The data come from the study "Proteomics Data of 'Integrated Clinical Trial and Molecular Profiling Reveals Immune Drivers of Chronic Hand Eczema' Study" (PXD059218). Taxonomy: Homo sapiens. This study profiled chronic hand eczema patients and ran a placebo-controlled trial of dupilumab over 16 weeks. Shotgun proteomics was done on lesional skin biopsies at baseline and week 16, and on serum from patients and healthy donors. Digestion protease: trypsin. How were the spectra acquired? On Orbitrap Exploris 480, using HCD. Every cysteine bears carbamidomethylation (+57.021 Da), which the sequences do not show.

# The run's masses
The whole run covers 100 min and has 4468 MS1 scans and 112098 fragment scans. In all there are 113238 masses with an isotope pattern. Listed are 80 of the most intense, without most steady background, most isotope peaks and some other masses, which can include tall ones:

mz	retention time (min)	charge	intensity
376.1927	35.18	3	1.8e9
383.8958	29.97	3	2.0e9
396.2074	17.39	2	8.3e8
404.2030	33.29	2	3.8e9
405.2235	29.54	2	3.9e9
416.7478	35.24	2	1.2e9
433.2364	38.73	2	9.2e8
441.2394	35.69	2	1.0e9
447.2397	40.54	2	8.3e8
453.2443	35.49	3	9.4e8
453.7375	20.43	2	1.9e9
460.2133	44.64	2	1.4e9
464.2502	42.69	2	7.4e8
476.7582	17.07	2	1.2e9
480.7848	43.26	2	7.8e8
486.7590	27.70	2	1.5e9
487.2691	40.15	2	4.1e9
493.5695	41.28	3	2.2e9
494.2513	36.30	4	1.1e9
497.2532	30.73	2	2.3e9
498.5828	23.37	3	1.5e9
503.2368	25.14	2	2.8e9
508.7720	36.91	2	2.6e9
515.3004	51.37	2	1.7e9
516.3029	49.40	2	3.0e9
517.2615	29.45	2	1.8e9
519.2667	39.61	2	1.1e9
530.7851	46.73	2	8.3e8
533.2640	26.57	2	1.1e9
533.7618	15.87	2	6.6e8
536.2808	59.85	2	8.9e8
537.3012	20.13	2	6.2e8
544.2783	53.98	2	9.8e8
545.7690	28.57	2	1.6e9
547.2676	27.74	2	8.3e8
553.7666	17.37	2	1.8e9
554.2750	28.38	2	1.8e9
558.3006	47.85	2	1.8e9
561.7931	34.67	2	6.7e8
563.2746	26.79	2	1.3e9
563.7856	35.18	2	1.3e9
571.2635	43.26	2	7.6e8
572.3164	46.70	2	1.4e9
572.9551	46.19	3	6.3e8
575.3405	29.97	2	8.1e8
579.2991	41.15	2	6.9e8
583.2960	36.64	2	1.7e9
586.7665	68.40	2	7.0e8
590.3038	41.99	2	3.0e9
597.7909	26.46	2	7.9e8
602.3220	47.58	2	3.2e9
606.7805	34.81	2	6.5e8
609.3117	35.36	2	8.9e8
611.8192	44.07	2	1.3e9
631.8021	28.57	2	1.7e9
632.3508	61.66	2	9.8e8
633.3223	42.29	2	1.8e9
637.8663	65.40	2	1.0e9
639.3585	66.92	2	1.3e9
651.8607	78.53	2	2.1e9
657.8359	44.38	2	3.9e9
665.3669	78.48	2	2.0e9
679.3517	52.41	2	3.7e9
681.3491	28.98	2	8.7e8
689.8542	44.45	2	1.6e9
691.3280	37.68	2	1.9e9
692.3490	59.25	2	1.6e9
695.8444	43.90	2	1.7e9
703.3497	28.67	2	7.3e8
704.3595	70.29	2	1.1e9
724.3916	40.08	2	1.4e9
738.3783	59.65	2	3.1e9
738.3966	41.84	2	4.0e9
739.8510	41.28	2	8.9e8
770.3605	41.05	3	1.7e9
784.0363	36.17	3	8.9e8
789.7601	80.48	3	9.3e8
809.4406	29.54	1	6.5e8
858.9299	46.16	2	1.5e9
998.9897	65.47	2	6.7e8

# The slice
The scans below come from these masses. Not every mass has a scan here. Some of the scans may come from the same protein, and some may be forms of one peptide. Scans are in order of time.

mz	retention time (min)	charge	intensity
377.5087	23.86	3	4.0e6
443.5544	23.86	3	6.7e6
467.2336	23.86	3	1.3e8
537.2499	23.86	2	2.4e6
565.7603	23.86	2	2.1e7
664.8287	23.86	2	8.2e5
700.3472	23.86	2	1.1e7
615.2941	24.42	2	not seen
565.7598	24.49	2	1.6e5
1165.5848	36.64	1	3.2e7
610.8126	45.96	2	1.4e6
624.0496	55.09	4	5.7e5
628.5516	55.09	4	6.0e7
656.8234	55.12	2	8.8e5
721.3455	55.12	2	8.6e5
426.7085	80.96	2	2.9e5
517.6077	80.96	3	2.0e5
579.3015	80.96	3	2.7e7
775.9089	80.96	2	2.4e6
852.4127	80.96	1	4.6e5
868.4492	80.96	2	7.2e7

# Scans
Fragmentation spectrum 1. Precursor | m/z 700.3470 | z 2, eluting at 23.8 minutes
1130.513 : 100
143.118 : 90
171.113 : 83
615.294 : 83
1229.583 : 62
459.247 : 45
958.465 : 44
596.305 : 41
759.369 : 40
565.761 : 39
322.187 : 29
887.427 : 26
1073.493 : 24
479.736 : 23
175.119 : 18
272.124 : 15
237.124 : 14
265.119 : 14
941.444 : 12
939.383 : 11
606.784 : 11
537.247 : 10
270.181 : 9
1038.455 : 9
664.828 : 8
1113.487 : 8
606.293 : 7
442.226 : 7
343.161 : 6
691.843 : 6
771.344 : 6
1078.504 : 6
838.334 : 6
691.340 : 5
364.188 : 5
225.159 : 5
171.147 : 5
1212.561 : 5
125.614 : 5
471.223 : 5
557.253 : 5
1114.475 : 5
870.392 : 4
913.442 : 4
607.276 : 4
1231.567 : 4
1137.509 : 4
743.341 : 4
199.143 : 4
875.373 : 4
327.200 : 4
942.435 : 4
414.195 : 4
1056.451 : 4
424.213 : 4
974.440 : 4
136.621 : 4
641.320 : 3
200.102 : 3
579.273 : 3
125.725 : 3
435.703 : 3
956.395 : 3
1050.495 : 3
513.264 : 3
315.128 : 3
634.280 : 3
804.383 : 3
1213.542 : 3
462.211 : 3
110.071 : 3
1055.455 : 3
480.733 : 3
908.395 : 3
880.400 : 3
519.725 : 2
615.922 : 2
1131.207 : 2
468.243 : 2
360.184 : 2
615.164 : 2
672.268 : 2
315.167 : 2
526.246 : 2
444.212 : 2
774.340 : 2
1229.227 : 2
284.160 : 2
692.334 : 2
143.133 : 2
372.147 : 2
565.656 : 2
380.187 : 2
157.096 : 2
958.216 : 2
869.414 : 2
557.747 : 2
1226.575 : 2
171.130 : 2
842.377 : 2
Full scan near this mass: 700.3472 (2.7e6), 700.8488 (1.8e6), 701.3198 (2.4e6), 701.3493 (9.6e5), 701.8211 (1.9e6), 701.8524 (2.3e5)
Assignment: AVVGDAQYHHFR [99%]
Protein: Galectin-7 (LGALS7, P47929)
Ions assigned: imm H 110.071; a2 143.118; internal VG 157.096; b2 171.113; y1 175.119; internal VV 199.143; internal AQ 200.102; b3 270.181; internal VGD 272.124; internal DAQ 315.128; y2 322.187; b4 327.200; internal VGDA 343.161; y6-NH3(2+) 435.703; b5 442.226; y3 459.247; b9(2+) 471.223; y7(2+) 479.736; b6 513.264; y8(2+) 537.247; y9(2+) 565.761; y4-NH3 579.273; y4 596.305; y10-H2O(2+) 606.293; y10-NH3(2+) 606.784; y10(2+) 615.294; b7 641.320; y11(2+) 664.828; parent-H2O(2+) 691.340; parent-H2O(2+) isotope 691.843; y5 759.369; b8 804.383; y6-NH3 870.392; y6 887.427; b9 941.444; y7 958.465; y8 1073.493; b10 1078.504; y9-NH3 1113.487; y9 1130.513; y10-NH3 1212.561; y10 1229.583
Probable co-eluting peptide: TYVVTGNM(+15.99)GSNDK, 2+, precursor 701.32. Ions: b2 265.119; b3 364.188; y8 838.334; y9 939.383; y10 1038.455

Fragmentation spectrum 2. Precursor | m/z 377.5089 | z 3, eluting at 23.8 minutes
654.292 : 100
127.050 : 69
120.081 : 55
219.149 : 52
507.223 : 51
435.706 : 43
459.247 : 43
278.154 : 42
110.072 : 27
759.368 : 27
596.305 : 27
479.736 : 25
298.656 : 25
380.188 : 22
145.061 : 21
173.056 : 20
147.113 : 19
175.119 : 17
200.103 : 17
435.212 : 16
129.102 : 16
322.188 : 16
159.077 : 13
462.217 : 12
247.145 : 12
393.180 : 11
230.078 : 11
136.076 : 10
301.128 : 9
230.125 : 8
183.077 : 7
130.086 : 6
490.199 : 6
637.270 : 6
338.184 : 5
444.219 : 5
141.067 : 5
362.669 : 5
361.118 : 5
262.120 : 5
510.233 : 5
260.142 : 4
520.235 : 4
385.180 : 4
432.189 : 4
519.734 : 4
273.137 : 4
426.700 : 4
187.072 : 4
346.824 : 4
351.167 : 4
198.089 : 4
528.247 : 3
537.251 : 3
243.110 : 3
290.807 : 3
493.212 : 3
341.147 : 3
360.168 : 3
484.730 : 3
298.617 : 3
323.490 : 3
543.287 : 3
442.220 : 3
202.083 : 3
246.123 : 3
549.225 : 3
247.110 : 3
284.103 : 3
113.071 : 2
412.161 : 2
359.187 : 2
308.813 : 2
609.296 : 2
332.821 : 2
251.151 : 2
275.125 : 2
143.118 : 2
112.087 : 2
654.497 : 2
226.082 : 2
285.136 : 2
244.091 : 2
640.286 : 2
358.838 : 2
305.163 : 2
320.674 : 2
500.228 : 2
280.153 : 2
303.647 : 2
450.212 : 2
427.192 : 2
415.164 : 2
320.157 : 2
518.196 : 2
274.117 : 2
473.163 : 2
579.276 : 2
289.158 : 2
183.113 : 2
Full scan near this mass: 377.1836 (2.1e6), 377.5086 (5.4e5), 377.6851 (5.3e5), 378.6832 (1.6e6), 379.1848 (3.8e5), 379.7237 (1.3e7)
Relative to scan 1, this peptide measures about 269.17 Da lighter. The two peak together, so the shorter may have broken off the longer in the ion source. Shared peaks include scan 1's y1, y2, y3, y4, y5, y7(2+) and y8(2+). Moved by the same mass: scan 1's b5 to 173.056 (b2 here), b6 to 244.091 (b3 here).
Assignment: GDAQYHHFR [99%]
Protein: Galectin-7 (LGALS7, P47929)
Ions assigned: imm H 110.072; imm R-NH3 112.087; imm F 120.081; imm Y 136.076; a2 145.061; b2 173.056; y1 175.119; b3-H2O 226.082; y3(2+) 230.125; b3 244.091; y4(2+) 298.656; y2-NH3 305.163; y7(3+) 320.157; y2 322.188; y5(2+) 380.188; y6-NH3(2+) 435.706; y3-NH3 442.220; y6(2+) 444.219; y3 459.247; y7(2+) 479.736; internal AQYH 500.228; y8-H2O(2+) 528.247; y8(2+) 537.251; y4-NH3 579.276; y4 596.305; y5 759.368

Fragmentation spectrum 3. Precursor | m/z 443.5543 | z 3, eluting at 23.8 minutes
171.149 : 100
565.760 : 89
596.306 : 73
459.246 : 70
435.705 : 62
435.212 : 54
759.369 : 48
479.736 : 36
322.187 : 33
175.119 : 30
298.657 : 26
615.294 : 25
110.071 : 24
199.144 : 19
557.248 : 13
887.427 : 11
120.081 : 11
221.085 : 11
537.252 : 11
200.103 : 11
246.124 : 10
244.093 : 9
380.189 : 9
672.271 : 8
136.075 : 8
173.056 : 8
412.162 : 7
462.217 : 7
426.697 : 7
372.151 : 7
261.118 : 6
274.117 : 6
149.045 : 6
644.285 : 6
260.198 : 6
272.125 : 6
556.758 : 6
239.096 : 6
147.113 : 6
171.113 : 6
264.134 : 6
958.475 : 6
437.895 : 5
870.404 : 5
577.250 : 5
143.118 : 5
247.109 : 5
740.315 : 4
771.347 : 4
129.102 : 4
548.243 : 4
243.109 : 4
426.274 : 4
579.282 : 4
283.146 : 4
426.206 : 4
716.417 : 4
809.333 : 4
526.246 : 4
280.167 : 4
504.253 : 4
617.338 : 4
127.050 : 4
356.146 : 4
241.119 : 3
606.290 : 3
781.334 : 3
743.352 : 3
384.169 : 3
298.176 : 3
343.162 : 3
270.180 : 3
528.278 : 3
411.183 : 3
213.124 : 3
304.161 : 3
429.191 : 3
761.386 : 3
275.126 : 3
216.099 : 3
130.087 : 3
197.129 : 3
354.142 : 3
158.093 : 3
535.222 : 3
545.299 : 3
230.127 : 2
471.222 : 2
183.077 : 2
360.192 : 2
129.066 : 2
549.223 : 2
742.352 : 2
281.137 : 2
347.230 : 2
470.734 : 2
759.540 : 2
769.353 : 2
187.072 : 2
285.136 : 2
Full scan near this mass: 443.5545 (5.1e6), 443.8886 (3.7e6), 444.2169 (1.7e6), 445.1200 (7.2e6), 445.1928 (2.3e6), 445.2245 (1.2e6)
Relative to scan 1, the neutral mass is about 71.04 Da lighter. The two peak together, so the shorter may have broken off the longer in the ion source. Recurring here: that scan's y3, y4, y5, y6, y7(2+), y8(2+), y9(2+) and y10(2+). Shifted by that mass, divided by the ion's charge: scan 1's b3 to 199.144 (b2 here), b9 to 870.404 (b8 here), b9(2+) to 435.705 (b8(2+) here).
Assignment: VVGDAQYHHFR [99%]
Protein: Galectin-7 (LGALS7, P47929)
Ions assigned: imm H 110.071; imm F 120.081; imm Y 136.075; y1-NH3 158.093; a2 171.149; internal GD 173.056; y1 175.119; internal DA 187.072; b2 199.144; internal AQ 200.103; y3(2+) 230.127; internal GDA 244.093; internal VGD 272.125; internal HH 275.126; internal HF 285.136; y4(2+) 298.657; y2 322.187; internal VGDA 343.162; internal GDAQ 372.151; y5(2+) 380.189; internal QYH 429.191; b8(2+) 435.705; y3 459.246; y7-NH3(2+) 471.222; y7(2+) 479.736; y8(2+) 537.252; y9-H2O(2+) 556.758; y9-NH3(2+) 557.248; y9(2+) 565.760; y4-NH3 579.282; y4 596.306; y10-H2O(2+) 606.290; y10(2+) 615.294; y5 759.369; b8 870.404; y6 887.427

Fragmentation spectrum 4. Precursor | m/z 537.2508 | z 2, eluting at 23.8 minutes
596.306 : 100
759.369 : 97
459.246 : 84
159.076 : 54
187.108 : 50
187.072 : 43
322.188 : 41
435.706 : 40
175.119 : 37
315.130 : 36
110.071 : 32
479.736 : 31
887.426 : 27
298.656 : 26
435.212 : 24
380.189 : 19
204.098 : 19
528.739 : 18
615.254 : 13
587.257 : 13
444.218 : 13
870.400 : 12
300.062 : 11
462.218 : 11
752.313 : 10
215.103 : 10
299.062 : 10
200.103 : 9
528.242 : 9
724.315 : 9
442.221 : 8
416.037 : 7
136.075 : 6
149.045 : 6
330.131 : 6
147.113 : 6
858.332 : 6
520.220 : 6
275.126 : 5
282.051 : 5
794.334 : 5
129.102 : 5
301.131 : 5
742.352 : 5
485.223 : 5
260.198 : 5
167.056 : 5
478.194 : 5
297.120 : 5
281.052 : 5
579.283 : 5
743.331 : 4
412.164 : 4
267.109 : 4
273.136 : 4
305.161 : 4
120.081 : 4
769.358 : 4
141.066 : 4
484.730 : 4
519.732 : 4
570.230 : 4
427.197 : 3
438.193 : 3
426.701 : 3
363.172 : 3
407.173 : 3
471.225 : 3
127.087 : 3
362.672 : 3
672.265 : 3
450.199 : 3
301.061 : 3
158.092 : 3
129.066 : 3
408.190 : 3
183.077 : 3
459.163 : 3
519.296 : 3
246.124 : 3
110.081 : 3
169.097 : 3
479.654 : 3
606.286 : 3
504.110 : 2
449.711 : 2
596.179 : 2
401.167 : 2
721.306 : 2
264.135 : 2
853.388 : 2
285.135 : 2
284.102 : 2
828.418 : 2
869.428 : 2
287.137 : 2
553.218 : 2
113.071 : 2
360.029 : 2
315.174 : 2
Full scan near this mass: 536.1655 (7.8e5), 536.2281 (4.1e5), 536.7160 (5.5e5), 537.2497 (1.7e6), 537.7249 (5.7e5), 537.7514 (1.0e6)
Compared with scan 2, this peptide measures about 57.02 Da lighter. The two peak together, so the shorter may have broken off the longer in the ion source. The peaks in common include that scan's y2, y3, y4, y4(2+), y5, y5(2+), y6(2+) and y7(2+). Shifted by that mass: that scan's b3 to 187.072 (b2 here).
Assignment: DAQYHHFR [99%]
Protein: Galectin-7 (LGALS7, P47929)
Ions assigned: imm H 110.071; imm F 120.081; imm Y 136.075; y1-NH3 158.092; a2 159.076; y1 175.119; b2 187.072; internal AQ 200.103; internal YH-CO 273.136; internal HH 275.126; internal HF 285.135; a3 287.137; b3-H2O 297.120; y4(2+) 298.656; internal YH 301.131; y2-NH3 305.161; b3 315.130; y2 322.188; y5(2+) 380.189; y6-NH3(2+) 435.706; y3-NH3 442.221; y6(2+) 444.218; a4 450.199; y3 459.246; y7-NH3(2+) 471.225; b4 478.194; y7(2+) 479.736; parent-H2O(2+) 528.242; parent-NH3(2+) 528.739; y4-NH3 579.283; a5 587.257; y4 596.306; b5 615.254; a6 724.315; b6 752.313; y5 759.369; y6-NH3 870.400; y6 887.426

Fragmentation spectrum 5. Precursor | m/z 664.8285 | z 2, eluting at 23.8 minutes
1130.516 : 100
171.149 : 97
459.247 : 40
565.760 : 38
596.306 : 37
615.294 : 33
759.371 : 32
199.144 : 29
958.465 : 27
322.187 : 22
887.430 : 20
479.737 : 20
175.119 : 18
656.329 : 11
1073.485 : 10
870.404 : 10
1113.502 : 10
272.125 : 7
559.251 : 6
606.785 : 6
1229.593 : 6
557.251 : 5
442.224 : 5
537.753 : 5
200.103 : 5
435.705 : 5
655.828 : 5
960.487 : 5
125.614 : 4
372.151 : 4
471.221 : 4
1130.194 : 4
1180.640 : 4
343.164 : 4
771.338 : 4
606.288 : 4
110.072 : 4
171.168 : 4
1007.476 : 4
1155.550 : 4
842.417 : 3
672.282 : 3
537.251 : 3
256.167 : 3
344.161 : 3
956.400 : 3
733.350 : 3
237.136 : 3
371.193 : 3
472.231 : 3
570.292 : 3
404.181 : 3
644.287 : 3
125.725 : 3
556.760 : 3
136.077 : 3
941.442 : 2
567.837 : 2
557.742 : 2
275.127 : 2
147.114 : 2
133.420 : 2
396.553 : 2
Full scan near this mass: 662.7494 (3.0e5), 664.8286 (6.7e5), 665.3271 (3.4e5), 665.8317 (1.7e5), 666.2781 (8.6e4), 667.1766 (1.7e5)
Same neutral mass as scan 3, in a different charge state and at about the same time. Recurring here: scan 3's y3, y4, y5, y6, y7(2+), y8(2+), y9(2+) and y10(2+).
Assignment: VVGDAQYHHFR [99%]
Protein: Galectin-7 (LGALS7, P47929)
Ions assigned: imm H 110.072; imm Y 136.077; a2 171.149; y1 175.119; b2 199.144; internal AQ 200.103; b3 256.167; internal VGD 272.125; internal HH 275.127; y2 322.187; internal VGDA 343.164; b4 371.193; internal GDAQ 372.151; b8(2+) 435.705; b5 442.224; y3 459.247; y7-NH3(2+) 471.221; y7(2+) 479.737; y8(2+) 537.251; y9-H2O(2+) 556.760; y9-NH3(2+) 557.251; y9(2+) 565.760; b6 570.292; y4 596.306; y10-H2O(2+) 606.288; y10-NH3(2+) 606.785; y10(2+) 615.294; parent-H2O(2+) 655.828; b7 733.350; y5 759.371; a8 842.417; b8 870.404; y6 887.430; y7-NH3 941.442; y7 958.465; b9 1007.476; y8 1073.485; y9 1130.516; y10 1229.593

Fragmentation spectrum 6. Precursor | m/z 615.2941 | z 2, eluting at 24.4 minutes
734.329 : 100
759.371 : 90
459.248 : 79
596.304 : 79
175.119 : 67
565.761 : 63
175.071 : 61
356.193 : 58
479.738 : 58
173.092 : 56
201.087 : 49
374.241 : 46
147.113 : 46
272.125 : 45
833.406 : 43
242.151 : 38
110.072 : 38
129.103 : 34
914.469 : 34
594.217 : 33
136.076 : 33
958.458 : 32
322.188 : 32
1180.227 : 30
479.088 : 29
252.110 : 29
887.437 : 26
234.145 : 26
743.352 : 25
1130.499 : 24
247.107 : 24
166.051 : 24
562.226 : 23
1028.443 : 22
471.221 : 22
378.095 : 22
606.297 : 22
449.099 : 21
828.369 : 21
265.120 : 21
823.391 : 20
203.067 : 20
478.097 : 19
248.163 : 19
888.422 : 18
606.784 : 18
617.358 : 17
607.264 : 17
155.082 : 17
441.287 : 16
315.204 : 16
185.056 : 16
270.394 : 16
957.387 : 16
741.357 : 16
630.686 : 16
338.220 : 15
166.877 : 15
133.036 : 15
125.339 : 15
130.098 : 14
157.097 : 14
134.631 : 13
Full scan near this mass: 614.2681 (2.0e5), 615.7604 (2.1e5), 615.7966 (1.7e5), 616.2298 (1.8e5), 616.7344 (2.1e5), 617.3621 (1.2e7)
Relative to scan 3, this peptide measures about 99.07 Da lighter. Shared peaks include that scan's y1, y2, y3, y4, y5, y6, y7(2+) and y9(2+).
Assignment: VGDAQYHHFR [99%]
Protein: Galectin-7 (LGALS7, P47929)
Ions assigned: imm H 110.072; a2 129.103; imm Y 136.076; b2 157.097; y1 175.119; b3 272.125; y2 322.188; y3 459.248; b5 471.221; y7(2+) 479.738; y9(2+) 565.761; y4 596.304; parent-H2O(2+) 606.297; parent-NH3(2+) 606.784; y5 759.371; y6 887.437; y7 958.458

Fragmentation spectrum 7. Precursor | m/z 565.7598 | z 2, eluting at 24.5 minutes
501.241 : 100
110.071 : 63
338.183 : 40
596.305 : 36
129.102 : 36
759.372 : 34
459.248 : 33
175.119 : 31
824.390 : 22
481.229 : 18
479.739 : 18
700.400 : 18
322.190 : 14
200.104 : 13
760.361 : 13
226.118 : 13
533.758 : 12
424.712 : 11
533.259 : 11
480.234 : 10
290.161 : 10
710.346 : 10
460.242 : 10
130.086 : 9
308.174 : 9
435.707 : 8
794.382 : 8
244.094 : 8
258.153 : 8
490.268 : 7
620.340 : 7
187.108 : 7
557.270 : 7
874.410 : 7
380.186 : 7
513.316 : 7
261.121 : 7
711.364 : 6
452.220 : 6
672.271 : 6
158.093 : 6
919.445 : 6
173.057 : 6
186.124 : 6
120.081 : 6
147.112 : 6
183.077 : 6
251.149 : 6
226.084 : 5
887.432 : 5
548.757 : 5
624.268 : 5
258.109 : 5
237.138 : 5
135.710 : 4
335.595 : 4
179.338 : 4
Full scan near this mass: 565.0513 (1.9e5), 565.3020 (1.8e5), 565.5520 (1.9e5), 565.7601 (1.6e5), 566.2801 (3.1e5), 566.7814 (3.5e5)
The same neutral mass as scan 2, at another charge. Shared peaks include scan 2's b3, y1, y2, y3, y4, y5, y5(2+) and y7(2+).
Assignment: GDAQYHHFR [99%]
Protein: Galectin-7 (LGALS7, P47929)
Ions assigned: imm H 110.071; imm F 120.081; y1-NH3 158.093; b2 173.057; y1 175.119; b3-H2O 226.084; b3 244.094; y2 322.190; y5(2+) 380.186; y6-NH3(2+) 435.707; y3 459.248; y7(2+) 479.739; y4 596.305; b6 672.271; y5 759.372; y6 887.432

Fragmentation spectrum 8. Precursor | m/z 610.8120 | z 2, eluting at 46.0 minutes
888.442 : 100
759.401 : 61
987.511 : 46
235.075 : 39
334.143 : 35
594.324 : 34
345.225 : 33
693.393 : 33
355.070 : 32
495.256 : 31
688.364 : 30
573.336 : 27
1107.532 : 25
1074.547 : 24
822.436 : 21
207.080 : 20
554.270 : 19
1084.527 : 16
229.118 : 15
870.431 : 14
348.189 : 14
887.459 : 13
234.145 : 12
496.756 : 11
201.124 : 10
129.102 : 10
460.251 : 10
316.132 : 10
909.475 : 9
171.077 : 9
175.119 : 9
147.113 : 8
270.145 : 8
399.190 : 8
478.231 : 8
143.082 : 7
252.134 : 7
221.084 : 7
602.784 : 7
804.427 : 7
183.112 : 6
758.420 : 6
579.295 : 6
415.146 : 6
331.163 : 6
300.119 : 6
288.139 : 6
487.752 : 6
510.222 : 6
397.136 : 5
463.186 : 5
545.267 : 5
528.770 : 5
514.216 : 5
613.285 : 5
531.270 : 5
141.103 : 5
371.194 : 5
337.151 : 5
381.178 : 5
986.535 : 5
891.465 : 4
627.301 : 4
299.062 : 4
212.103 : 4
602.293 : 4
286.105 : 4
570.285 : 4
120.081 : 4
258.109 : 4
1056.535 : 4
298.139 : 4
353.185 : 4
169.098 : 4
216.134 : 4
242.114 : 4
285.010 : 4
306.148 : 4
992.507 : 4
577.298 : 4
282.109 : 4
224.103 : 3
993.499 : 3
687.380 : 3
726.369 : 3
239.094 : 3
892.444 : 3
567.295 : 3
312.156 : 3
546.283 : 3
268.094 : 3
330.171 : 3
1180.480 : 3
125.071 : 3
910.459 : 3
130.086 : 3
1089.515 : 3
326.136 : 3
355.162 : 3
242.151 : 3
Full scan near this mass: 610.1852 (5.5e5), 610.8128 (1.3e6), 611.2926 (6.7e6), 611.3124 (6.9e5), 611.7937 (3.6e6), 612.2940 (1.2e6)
Assignment: LDT(-18.01)SEVVFNSK [75%]; alternatively LDTS(-18.01)EVVFNSK [15%]
Protein: Galectin-7 (LGALS7, P47929)
Ions assigned for the leading candidate: imm F 120.081; y1-H2O 129.102; y1-NH3 130.086; y1 147.113; a2 201.124; y2-H2O 216.134; b2 229.118; y2 234.145; internal DT(-18.01)S-H2O 268.094; internal T(-18.01)SE-H2O 282.109; internal DT(-18.01)S 286.105; internal T(-18.01)SE 300.119; b3 312.156; y3-NH3 331.163; y3 348.189; a4 371.194; b4-H2O 381.178; b4 399.190; internal DT(-18.01)SE 415.146; y4-NH3 478.231; y9-H2O(2+) 487.752; y4 495.256; y9(2+) 496.756; b5-H2O 510.222; y10-H2O(2+) 545.267; y10(2+) 554.270; y5-NH3 577.298; y5 594.324; parent-NH3(2+) 602.293; b6 627.301; y6 693.393; b7 726.369; y7-H2O 804.427; y7 822.436; y8-H2O 891.465; y8-NH3 892.444; y8 909.475; y9 992.507; y10-H2O 1089.515; y10 1107.532

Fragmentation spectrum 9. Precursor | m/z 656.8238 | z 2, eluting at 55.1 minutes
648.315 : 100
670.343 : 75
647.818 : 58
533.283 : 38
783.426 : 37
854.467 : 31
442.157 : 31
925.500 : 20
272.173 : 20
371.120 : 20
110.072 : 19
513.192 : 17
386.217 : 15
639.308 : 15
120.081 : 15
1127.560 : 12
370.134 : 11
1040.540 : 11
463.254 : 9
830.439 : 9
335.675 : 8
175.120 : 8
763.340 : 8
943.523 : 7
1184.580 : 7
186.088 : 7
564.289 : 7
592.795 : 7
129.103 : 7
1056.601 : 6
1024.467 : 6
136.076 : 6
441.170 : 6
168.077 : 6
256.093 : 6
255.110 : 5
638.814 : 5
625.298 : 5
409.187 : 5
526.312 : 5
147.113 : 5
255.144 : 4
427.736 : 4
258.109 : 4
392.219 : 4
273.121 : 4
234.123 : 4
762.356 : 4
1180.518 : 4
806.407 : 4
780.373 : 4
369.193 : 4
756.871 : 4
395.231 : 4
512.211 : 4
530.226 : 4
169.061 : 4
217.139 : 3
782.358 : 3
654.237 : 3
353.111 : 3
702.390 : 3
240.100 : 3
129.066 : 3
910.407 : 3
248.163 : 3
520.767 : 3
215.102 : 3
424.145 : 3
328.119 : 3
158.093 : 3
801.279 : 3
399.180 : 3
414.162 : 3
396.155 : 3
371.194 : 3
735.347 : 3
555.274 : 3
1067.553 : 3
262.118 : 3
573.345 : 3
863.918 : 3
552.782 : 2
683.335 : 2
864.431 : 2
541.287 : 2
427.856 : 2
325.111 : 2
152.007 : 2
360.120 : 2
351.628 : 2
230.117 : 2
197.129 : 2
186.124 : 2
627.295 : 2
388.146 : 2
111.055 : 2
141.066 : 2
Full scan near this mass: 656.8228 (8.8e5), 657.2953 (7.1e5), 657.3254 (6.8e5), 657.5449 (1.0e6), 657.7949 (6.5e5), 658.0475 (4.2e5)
Assignment: QGSDAALHFNPR [99%]
Protein: Galectin-7 (LGALS7, P47929)
Ions assigned: imm H 110.072; imm F 120.081; a2 158.093; b2-H2O 168.077; b2-NH3 169.061; y1 175.120; b2 186.088; internal FN-CO 234.123; b3-H2O 255.110; y2-NH3 255.144; b3-NH3 256.093; internal DAA 258.109; internal FN 262.118; y2 272.173; b3 273.121; y3-NH3 369.193; b4-H2O 370.134; b4-NH3 371.120; internal DAAL 371.194; y3 386.217; b4 388.146; y6(2+) 392.219; internal HFN 399.180; y7(2+) 427.736; b5-H2O 441.170; b5-NH3 442.157; y8(2+) 463.254; b6-H2O 512.211; b6-NH3 513.192; y9(2+) 520.767; b6 530.226; y4 533.283; y10-H2O(2+) 555.274; y10(2+) 564.289; y11(2+) 592.795; b7-H2O 625.298; parent-H2O(2+) 647.818; parent-NH3(2+) 648.315; y5 670.343; b8-H2O 762.356; b8-NH3 763.340; b8 780.373; y6 783.426; y7 854.467; b9-NH3 910.407; y8 925.500; b10-NH3 1024.467; y9 1040.540; y10 1127.560; y11 1184.580

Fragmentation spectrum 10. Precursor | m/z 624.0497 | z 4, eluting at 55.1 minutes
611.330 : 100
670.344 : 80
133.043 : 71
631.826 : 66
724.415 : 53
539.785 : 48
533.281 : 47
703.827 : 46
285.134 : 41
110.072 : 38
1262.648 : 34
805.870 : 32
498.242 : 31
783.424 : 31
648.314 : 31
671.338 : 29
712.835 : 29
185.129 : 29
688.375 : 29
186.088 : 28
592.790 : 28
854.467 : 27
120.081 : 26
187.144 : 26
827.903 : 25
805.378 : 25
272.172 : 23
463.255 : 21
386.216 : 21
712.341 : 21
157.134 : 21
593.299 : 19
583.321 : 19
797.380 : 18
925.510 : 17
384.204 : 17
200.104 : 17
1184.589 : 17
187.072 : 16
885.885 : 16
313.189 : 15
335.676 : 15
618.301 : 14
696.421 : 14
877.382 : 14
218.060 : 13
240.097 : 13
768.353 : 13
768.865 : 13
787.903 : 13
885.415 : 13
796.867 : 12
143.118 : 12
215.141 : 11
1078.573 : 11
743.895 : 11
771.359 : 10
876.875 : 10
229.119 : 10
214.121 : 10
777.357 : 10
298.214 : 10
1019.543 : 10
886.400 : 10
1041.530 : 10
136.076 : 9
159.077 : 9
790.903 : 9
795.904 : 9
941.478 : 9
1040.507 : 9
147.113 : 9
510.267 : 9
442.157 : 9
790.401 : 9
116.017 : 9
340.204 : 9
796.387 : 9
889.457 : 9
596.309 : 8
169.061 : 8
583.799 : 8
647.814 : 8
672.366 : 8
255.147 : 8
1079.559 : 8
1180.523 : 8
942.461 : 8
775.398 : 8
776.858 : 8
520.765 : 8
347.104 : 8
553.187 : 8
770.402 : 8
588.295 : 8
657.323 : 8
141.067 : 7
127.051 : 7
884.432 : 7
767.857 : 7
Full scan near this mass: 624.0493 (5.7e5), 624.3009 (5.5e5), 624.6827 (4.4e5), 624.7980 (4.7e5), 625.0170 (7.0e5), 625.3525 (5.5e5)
Compared with scan 9, the neutral mass is about 1180.54 Da heavier. Recurring here: that scan's y5, y6, y7, y8, y8(2+), y9(2+), y11 and y11(2+).
Assignment: FHVNLLCGEE(-18.01)QGSDAALHFNPR [60%]; alternatively FHVNLLCGEEQGS(-18.01)DAALHFNPR [15%]
Protein: Galectin-7 (LGALS7, P47929), if the peptide is right
Ions assigned for the leading candidate: imm H 110.072; imm F 120.081; imm C(cam) 133.043; internal AL-CO 157.134; internal GE-CO 159.077; internal GE-H2O 169.061; internal AL 185.129; internal QG 186.088; internal GE 187.072; internal VN 214.121; internal CG 218.060; internal E(-18.01)Q 240.097; y2-NH3 255.147; y2 272.172; b2 285.134; y5(2+) 335.676; internal CGE 347.104; b3 384.204; y3 386.216; y8(2+) 463.255; b4 498.242; y9(2+) 520.765; y4 533.281; y11-H2O(2+) 583.799; y11(2+) 592.790; b5 611.330; y12-H2O(2+) 647.814; y12-NH3(2+) 648.314; y5 670.344; a6 696.421; y13-NH3(2+) 703.827; y13(2+) 712.341; b6 724.415; y14-H2O(2+) 767.857; y14-NH3(2+) 768.353; y14(2+) 776.858; y14(2+) isotope 777.357; y6 783.424; y15-NH3(2+) 796.867; y15(2+) 805.378; y7 854.467; y16-NH3(2+) 876.875; y16-NH3(2+) isotope 877.382; b7 884.432; y8 925.510; b8 941.478; y9 1040.507; y11 1184.589

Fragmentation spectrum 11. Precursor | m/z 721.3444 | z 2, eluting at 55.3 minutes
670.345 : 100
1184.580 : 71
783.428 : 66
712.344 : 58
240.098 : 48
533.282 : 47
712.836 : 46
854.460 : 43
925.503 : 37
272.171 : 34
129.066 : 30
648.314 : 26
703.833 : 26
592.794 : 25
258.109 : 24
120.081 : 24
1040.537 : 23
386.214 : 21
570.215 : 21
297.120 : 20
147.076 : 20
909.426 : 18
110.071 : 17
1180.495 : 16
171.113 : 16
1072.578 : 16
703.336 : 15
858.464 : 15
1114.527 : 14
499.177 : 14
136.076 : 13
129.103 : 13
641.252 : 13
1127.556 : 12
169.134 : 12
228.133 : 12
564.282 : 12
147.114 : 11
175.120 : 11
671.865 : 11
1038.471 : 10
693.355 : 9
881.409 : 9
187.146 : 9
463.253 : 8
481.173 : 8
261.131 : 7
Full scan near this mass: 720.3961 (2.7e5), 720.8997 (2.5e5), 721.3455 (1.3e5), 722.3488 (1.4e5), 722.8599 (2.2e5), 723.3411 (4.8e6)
Relative to scan 9, this peptide measures about 129.04 Da heavier. The two peak together, so the shorter may have broken off the longer in the ion source. Recurring here: that scan's y7, y8, y8(2+), y9, y10, y10(2+), y11 and y11(2+).
Assignment: EQGSDAALHFNPR [99%]
Protein: Galectin-7 (LGALS7, P47929)
Ions assigned: imm H 110.071; imm F 120.081; y1 175.120; b2-H2O 240.098; b2 258.109; y2 272.171; b3-H2O 297.120; y3 386.214; y8(2+) 463.253; b5-H2O 499.177; y4 533.282; y10(2+) 564.282; b6-H2O 570.215; y11(2+) 592.794; b7-H2O 641.252; y12-NH3(2+) 648.314; y5 670.345; parent-H2O(2+) 712.344; parent-NH3(2+) 712.836; y6 783.428; y7 854.460; y8 925.503; b10-H2O 1038.471; y9 1040.537; y10 1127.556; y11 1184.580

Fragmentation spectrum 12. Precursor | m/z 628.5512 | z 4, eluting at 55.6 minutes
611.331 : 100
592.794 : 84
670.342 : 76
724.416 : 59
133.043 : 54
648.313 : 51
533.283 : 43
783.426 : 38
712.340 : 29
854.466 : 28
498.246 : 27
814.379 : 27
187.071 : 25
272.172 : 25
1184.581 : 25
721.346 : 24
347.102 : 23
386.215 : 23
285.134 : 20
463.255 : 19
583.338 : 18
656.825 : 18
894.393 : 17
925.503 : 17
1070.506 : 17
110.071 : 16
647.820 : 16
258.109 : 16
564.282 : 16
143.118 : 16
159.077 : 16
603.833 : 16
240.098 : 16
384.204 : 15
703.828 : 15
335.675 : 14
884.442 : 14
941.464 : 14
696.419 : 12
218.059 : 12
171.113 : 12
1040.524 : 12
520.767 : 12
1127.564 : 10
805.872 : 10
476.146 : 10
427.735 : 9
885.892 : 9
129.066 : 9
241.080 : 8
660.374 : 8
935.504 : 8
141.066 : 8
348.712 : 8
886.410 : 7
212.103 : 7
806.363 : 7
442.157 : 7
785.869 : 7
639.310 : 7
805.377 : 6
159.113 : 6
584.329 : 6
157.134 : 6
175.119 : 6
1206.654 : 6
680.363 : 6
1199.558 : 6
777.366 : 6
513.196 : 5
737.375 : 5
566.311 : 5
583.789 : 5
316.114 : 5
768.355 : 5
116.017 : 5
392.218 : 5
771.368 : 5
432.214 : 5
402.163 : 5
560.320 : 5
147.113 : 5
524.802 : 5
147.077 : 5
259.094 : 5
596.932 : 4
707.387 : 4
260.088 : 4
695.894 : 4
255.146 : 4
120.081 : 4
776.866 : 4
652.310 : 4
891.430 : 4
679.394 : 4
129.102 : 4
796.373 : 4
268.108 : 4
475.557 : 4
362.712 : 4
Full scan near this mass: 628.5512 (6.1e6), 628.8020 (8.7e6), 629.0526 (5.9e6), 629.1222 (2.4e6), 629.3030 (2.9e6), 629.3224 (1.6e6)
Relative to scan 11, this peptide measures about 1069.50 Da heavier. The peaks in common include scan 11's y7, y8, y8(2+), y9, y10, y10(2+), y11 and y11(2+).
Assignment: FHVNLLCGEEQGSDAALHFNPR [99%]
Protein: Galectin-7 (LGALS7, P47929)
Ions assigned: imm H 110.071; imm F 120.081; imm C(cam) 133.043; internal GE-CO 159.077; y1 175.119; internal GE 187.071; internal NP 212.103; internal CG 218.059; internal EQ-H2O 240.098; internal EE-H2O 241.080; y2-NH3 255.146; internal EQ 258.109; internal EE 259.094; internal GSD 260.088; y2 272.172; b2 285.134; internal GEE 316.114; y5(2+) 335.675; internal CGE 347.102; b6(2+) 362.712; b3 384.204; y3 386.215; y6(2+) 392.218; internal EQGS 402.163; y7(2+) 427.735; y8(2+) 463.255; internal CGEE 476.146; b4 498.246; y9(2+) 520.767; y4 533.283; y10(2+) 564.282; a5 583.338; y11-H2O(2+) 583.789; y11(2+) 592.794; b5 611.331; y12-H2O(2+) 647.820; y12-NH3(2+) 648.313; y12(2+) 656.825; y5 670.342; a6 696.419; b6-NH3 707.387; y13-H2O(2+) 712.340; y13(2+) 721.346; b6 724.416; y14-H2O(2+) 776.866; y14-H2O(2+) isotope 777.366; y6 783.426; y14(2+) 785.869; y15-H2O(2+) 805.377; y15-NH3(2+) 805.872; y15(2+) 814.379; y7 854.466; b7 884.442; y16(2+) 894.393; y8 925.503; b8 941.464; y9 1040.524; b9 1070.506; y10 1127.564; y11 1184.581; b10 1199.558

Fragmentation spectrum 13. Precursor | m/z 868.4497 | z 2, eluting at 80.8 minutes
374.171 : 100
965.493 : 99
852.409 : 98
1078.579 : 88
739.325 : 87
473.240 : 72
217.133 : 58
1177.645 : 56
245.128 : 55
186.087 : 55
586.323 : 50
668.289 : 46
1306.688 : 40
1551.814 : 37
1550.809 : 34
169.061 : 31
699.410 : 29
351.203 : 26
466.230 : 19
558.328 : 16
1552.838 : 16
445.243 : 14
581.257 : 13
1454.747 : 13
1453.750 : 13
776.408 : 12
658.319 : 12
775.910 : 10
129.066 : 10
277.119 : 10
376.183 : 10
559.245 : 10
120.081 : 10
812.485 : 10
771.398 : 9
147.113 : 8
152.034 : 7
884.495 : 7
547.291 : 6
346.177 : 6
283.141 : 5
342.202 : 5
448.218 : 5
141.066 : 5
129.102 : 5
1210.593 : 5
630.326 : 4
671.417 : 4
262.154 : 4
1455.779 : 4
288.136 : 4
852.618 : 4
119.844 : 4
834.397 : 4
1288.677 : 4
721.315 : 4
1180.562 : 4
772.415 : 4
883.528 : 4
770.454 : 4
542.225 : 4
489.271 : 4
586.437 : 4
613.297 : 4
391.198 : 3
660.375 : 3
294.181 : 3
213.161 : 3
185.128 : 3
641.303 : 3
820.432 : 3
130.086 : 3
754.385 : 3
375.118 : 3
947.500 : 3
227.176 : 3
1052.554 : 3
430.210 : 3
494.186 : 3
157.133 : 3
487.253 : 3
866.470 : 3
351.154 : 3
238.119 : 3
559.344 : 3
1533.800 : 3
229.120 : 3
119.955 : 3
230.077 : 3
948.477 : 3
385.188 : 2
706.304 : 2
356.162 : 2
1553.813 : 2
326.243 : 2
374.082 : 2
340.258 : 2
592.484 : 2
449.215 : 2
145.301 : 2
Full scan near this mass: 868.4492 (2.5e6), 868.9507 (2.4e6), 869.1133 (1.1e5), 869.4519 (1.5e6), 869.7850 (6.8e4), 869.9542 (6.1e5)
Assignment: GQPFEVLIIASDDGFK [99%]
Protein: Galectin-7 (LGALS7, P47929)
Ions assigned: imm F 120.081; y1-H2O 129.102; y1-NH3 130.086; y1 147.113; internal IA-CO 157.133; b2-NH3 169.061; internal IA 185.128; b2 186.087; internal VL 213.161; internal PF-CO 217.133; internal LI 227.176; internal EV 229.120; internal PF 245.128; internal FE 277.119; b3 283.141; y2 294.181; internal VLI 326.243; internal LII 340.258; internal EVL 342.202; y3 351.203; internal PFE-H2O 356.162; internal PFE 374.171; b4 430.210; y4-H2O 448.218; y4 466.230; internal PFEV 473.240; internal FEVL 489.271; b5-NH3 542.225; y5 581.257; internal PFEVL 586.323; a6 630.326; b6 658.319; y6 668.289; internal PFEVLI 699.410; y7-H2O 721.315; y7 739.325; b7 771.398; y14(2+) 775.910; y14(2+) isotope 776.408; y8-H2O 834.397; y8 852.409; b8-H2O 866.470; b8 884.495; y9 965.493; y10 1078.579; y11 1177.645; y12-H2O 1288.677; y12 1306.688; y13 1453.750; y13 isotope 1454.747; y14 1550.809; y14 isotope 1551.814

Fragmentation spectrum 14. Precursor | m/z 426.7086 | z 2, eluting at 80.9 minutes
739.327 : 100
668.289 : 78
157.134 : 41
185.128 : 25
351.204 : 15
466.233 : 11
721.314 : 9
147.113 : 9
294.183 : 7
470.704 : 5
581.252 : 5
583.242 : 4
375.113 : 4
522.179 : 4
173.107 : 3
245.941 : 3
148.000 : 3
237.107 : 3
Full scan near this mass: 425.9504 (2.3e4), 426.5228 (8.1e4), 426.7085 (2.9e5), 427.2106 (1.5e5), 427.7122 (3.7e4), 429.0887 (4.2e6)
Against scan 13, the neutral mass is about 883.48 Da lighter. The two peak together, so the shorter may have broken off the longer in the ion source. The peaks in common include scan 13's y1, y2, y3, y4, y5, y6 and y7.
Assignment: IASDDGFK [99%]
Protein: Galectin-7 (LGALS7, P47929)
Ions assigned: y1 147.113; a2 157.134; b2 185.128; y2 294.183; y3 351.204; internal SDDG 375.113; y4 466.233; y5 581.252; y6 668.289; y7-H2O 721.314; y7 739.327

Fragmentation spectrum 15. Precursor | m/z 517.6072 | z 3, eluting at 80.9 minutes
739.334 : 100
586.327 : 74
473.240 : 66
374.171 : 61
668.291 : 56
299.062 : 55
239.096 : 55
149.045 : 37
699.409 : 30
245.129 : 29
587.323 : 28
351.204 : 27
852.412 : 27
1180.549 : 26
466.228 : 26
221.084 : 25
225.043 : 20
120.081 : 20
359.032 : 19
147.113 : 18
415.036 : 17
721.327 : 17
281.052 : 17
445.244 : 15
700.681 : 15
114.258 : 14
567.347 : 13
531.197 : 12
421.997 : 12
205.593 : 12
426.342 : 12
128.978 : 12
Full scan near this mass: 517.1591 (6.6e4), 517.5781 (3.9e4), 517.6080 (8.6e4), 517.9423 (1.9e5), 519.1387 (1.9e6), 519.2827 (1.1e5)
Compared with scan 13, the neutral mass is about 185.09 Da lighter. The two peak together, so the shorter may have broken off the longer in the ion source. Shared peaks include that scan's y1, y3, y4, y6, y7 and y8. Shifted by that mass: that scan's b4 to 245.129 (b2 here), b6 to 473.240 (b4 here), b7 to 586.327 (b5 here), b8 to 699.409 (b6 here).
Assignment: PFEVLIIASDDGFK [99%]
Protein: Galectin-7 (LGALS7, P47929)
Ions assigned: imm F 120.081; y1 147.113; b2 245.129; y3 351.204; b3 374.171; a4 445.244; y4 466.228; b4 473.240; b5 586.327; y6 668.291; b6 699.409; y7-H2O 721.327; y7 739.334; y8 852.412

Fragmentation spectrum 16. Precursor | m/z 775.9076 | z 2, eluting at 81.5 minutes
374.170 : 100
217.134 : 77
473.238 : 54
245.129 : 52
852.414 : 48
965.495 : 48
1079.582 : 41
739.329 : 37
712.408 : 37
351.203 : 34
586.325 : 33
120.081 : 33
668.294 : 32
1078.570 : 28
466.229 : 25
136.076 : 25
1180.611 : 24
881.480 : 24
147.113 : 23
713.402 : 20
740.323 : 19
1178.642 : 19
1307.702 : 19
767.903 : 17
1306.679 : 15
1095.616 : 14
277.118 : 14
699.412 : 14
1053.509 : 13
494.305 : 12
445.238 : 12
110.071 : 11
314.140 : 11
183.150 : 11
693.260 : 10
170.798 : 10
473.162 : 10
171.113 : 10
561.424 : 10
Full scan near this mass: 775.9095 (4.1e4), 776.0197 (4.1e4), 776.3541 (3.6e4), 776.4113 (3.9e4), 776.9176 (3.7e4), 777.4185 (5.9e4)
Same neutral mass as scan 15, at another charge. Recurring here: that scan's b5, b6, y1, y3, y4, y6, y7 and y8.
Assignment: PFEVLIIASDDGFK [99%]
Protein: Galectin-7 (LGALS7, P47929)
Ions assigned: imm F 120.081; y1 147.113; a2 217.134; b2 245.129; internal FE 277.118; y3 351.203; b3 374.170; y4 466.229; b4 473.238; b5 586.325; y6 668.294; b6 699.412; y7 739.329; y8 852.414; y9 965.495; y10 1078.570; y12 1306.679

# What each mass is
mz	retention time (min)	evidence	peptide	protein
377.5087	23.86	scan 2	GDAQYHHFR	LGALS7
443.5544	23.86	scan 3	VVGDAQYHHFR	LGALS7
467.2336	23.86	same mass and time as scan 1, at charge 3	AVVGDAQYHHFR	LGALS7
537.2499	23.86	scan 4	DAQYHHFR	LGALS7
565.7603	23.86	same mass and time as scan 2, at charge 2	GDAQYHHFR	LGALS7
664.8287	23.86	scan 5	VVGDAQYHHFR	LGALS7
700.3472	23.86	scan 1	AVVGDAQYHHFR	LGALS7
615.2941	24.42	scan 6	VGDAQYHHFR	LGALS7
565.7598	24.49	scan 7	GDAQYHHFR	LGALS7
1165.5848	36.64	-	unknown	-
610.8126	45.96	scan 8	LDT(-18.01)SEVVFNSK (site uncertain)	LGALS7
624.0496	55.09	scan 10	FHVNLLCGEE(-18.01)QGSDAALHFNPR (uncertain)	LGALS7, if the peptide is right
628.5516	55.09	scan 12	FHVNLLCGEEQGSDAALHFNPR	LGALS7
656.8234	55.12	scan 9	QGSDAALHFNPR	LGALS7
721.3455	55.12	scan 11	EQGSDAALHFNPR	LGALS7
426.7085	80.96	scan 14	IASDDGFK	LGALS7
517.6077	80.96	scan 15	PFEVLIIASDDGFK	LGALS7
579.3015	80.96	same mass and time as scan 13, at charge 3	GQPFEVLIIASDDGFK	LGALS7
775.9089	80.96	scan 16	PFEVLIIASDDGFK	LGALS7
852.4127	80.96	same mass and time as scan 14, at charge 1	IASDDGFK	LGALS7
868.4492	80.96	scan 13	GQPFEVLIIASDDGFK	LGALS7

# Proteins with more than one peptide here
- Scans 1, 2, 3, 4, 5, 6, 7, 8, 9, 11, 12, 13, 14, 15 and 16: 12 peptides of Galectin-7 (LGALS7, P47929). These scans cover residues 33-65 and 84-111 of its 136 residues. Scan 10 may belong here too.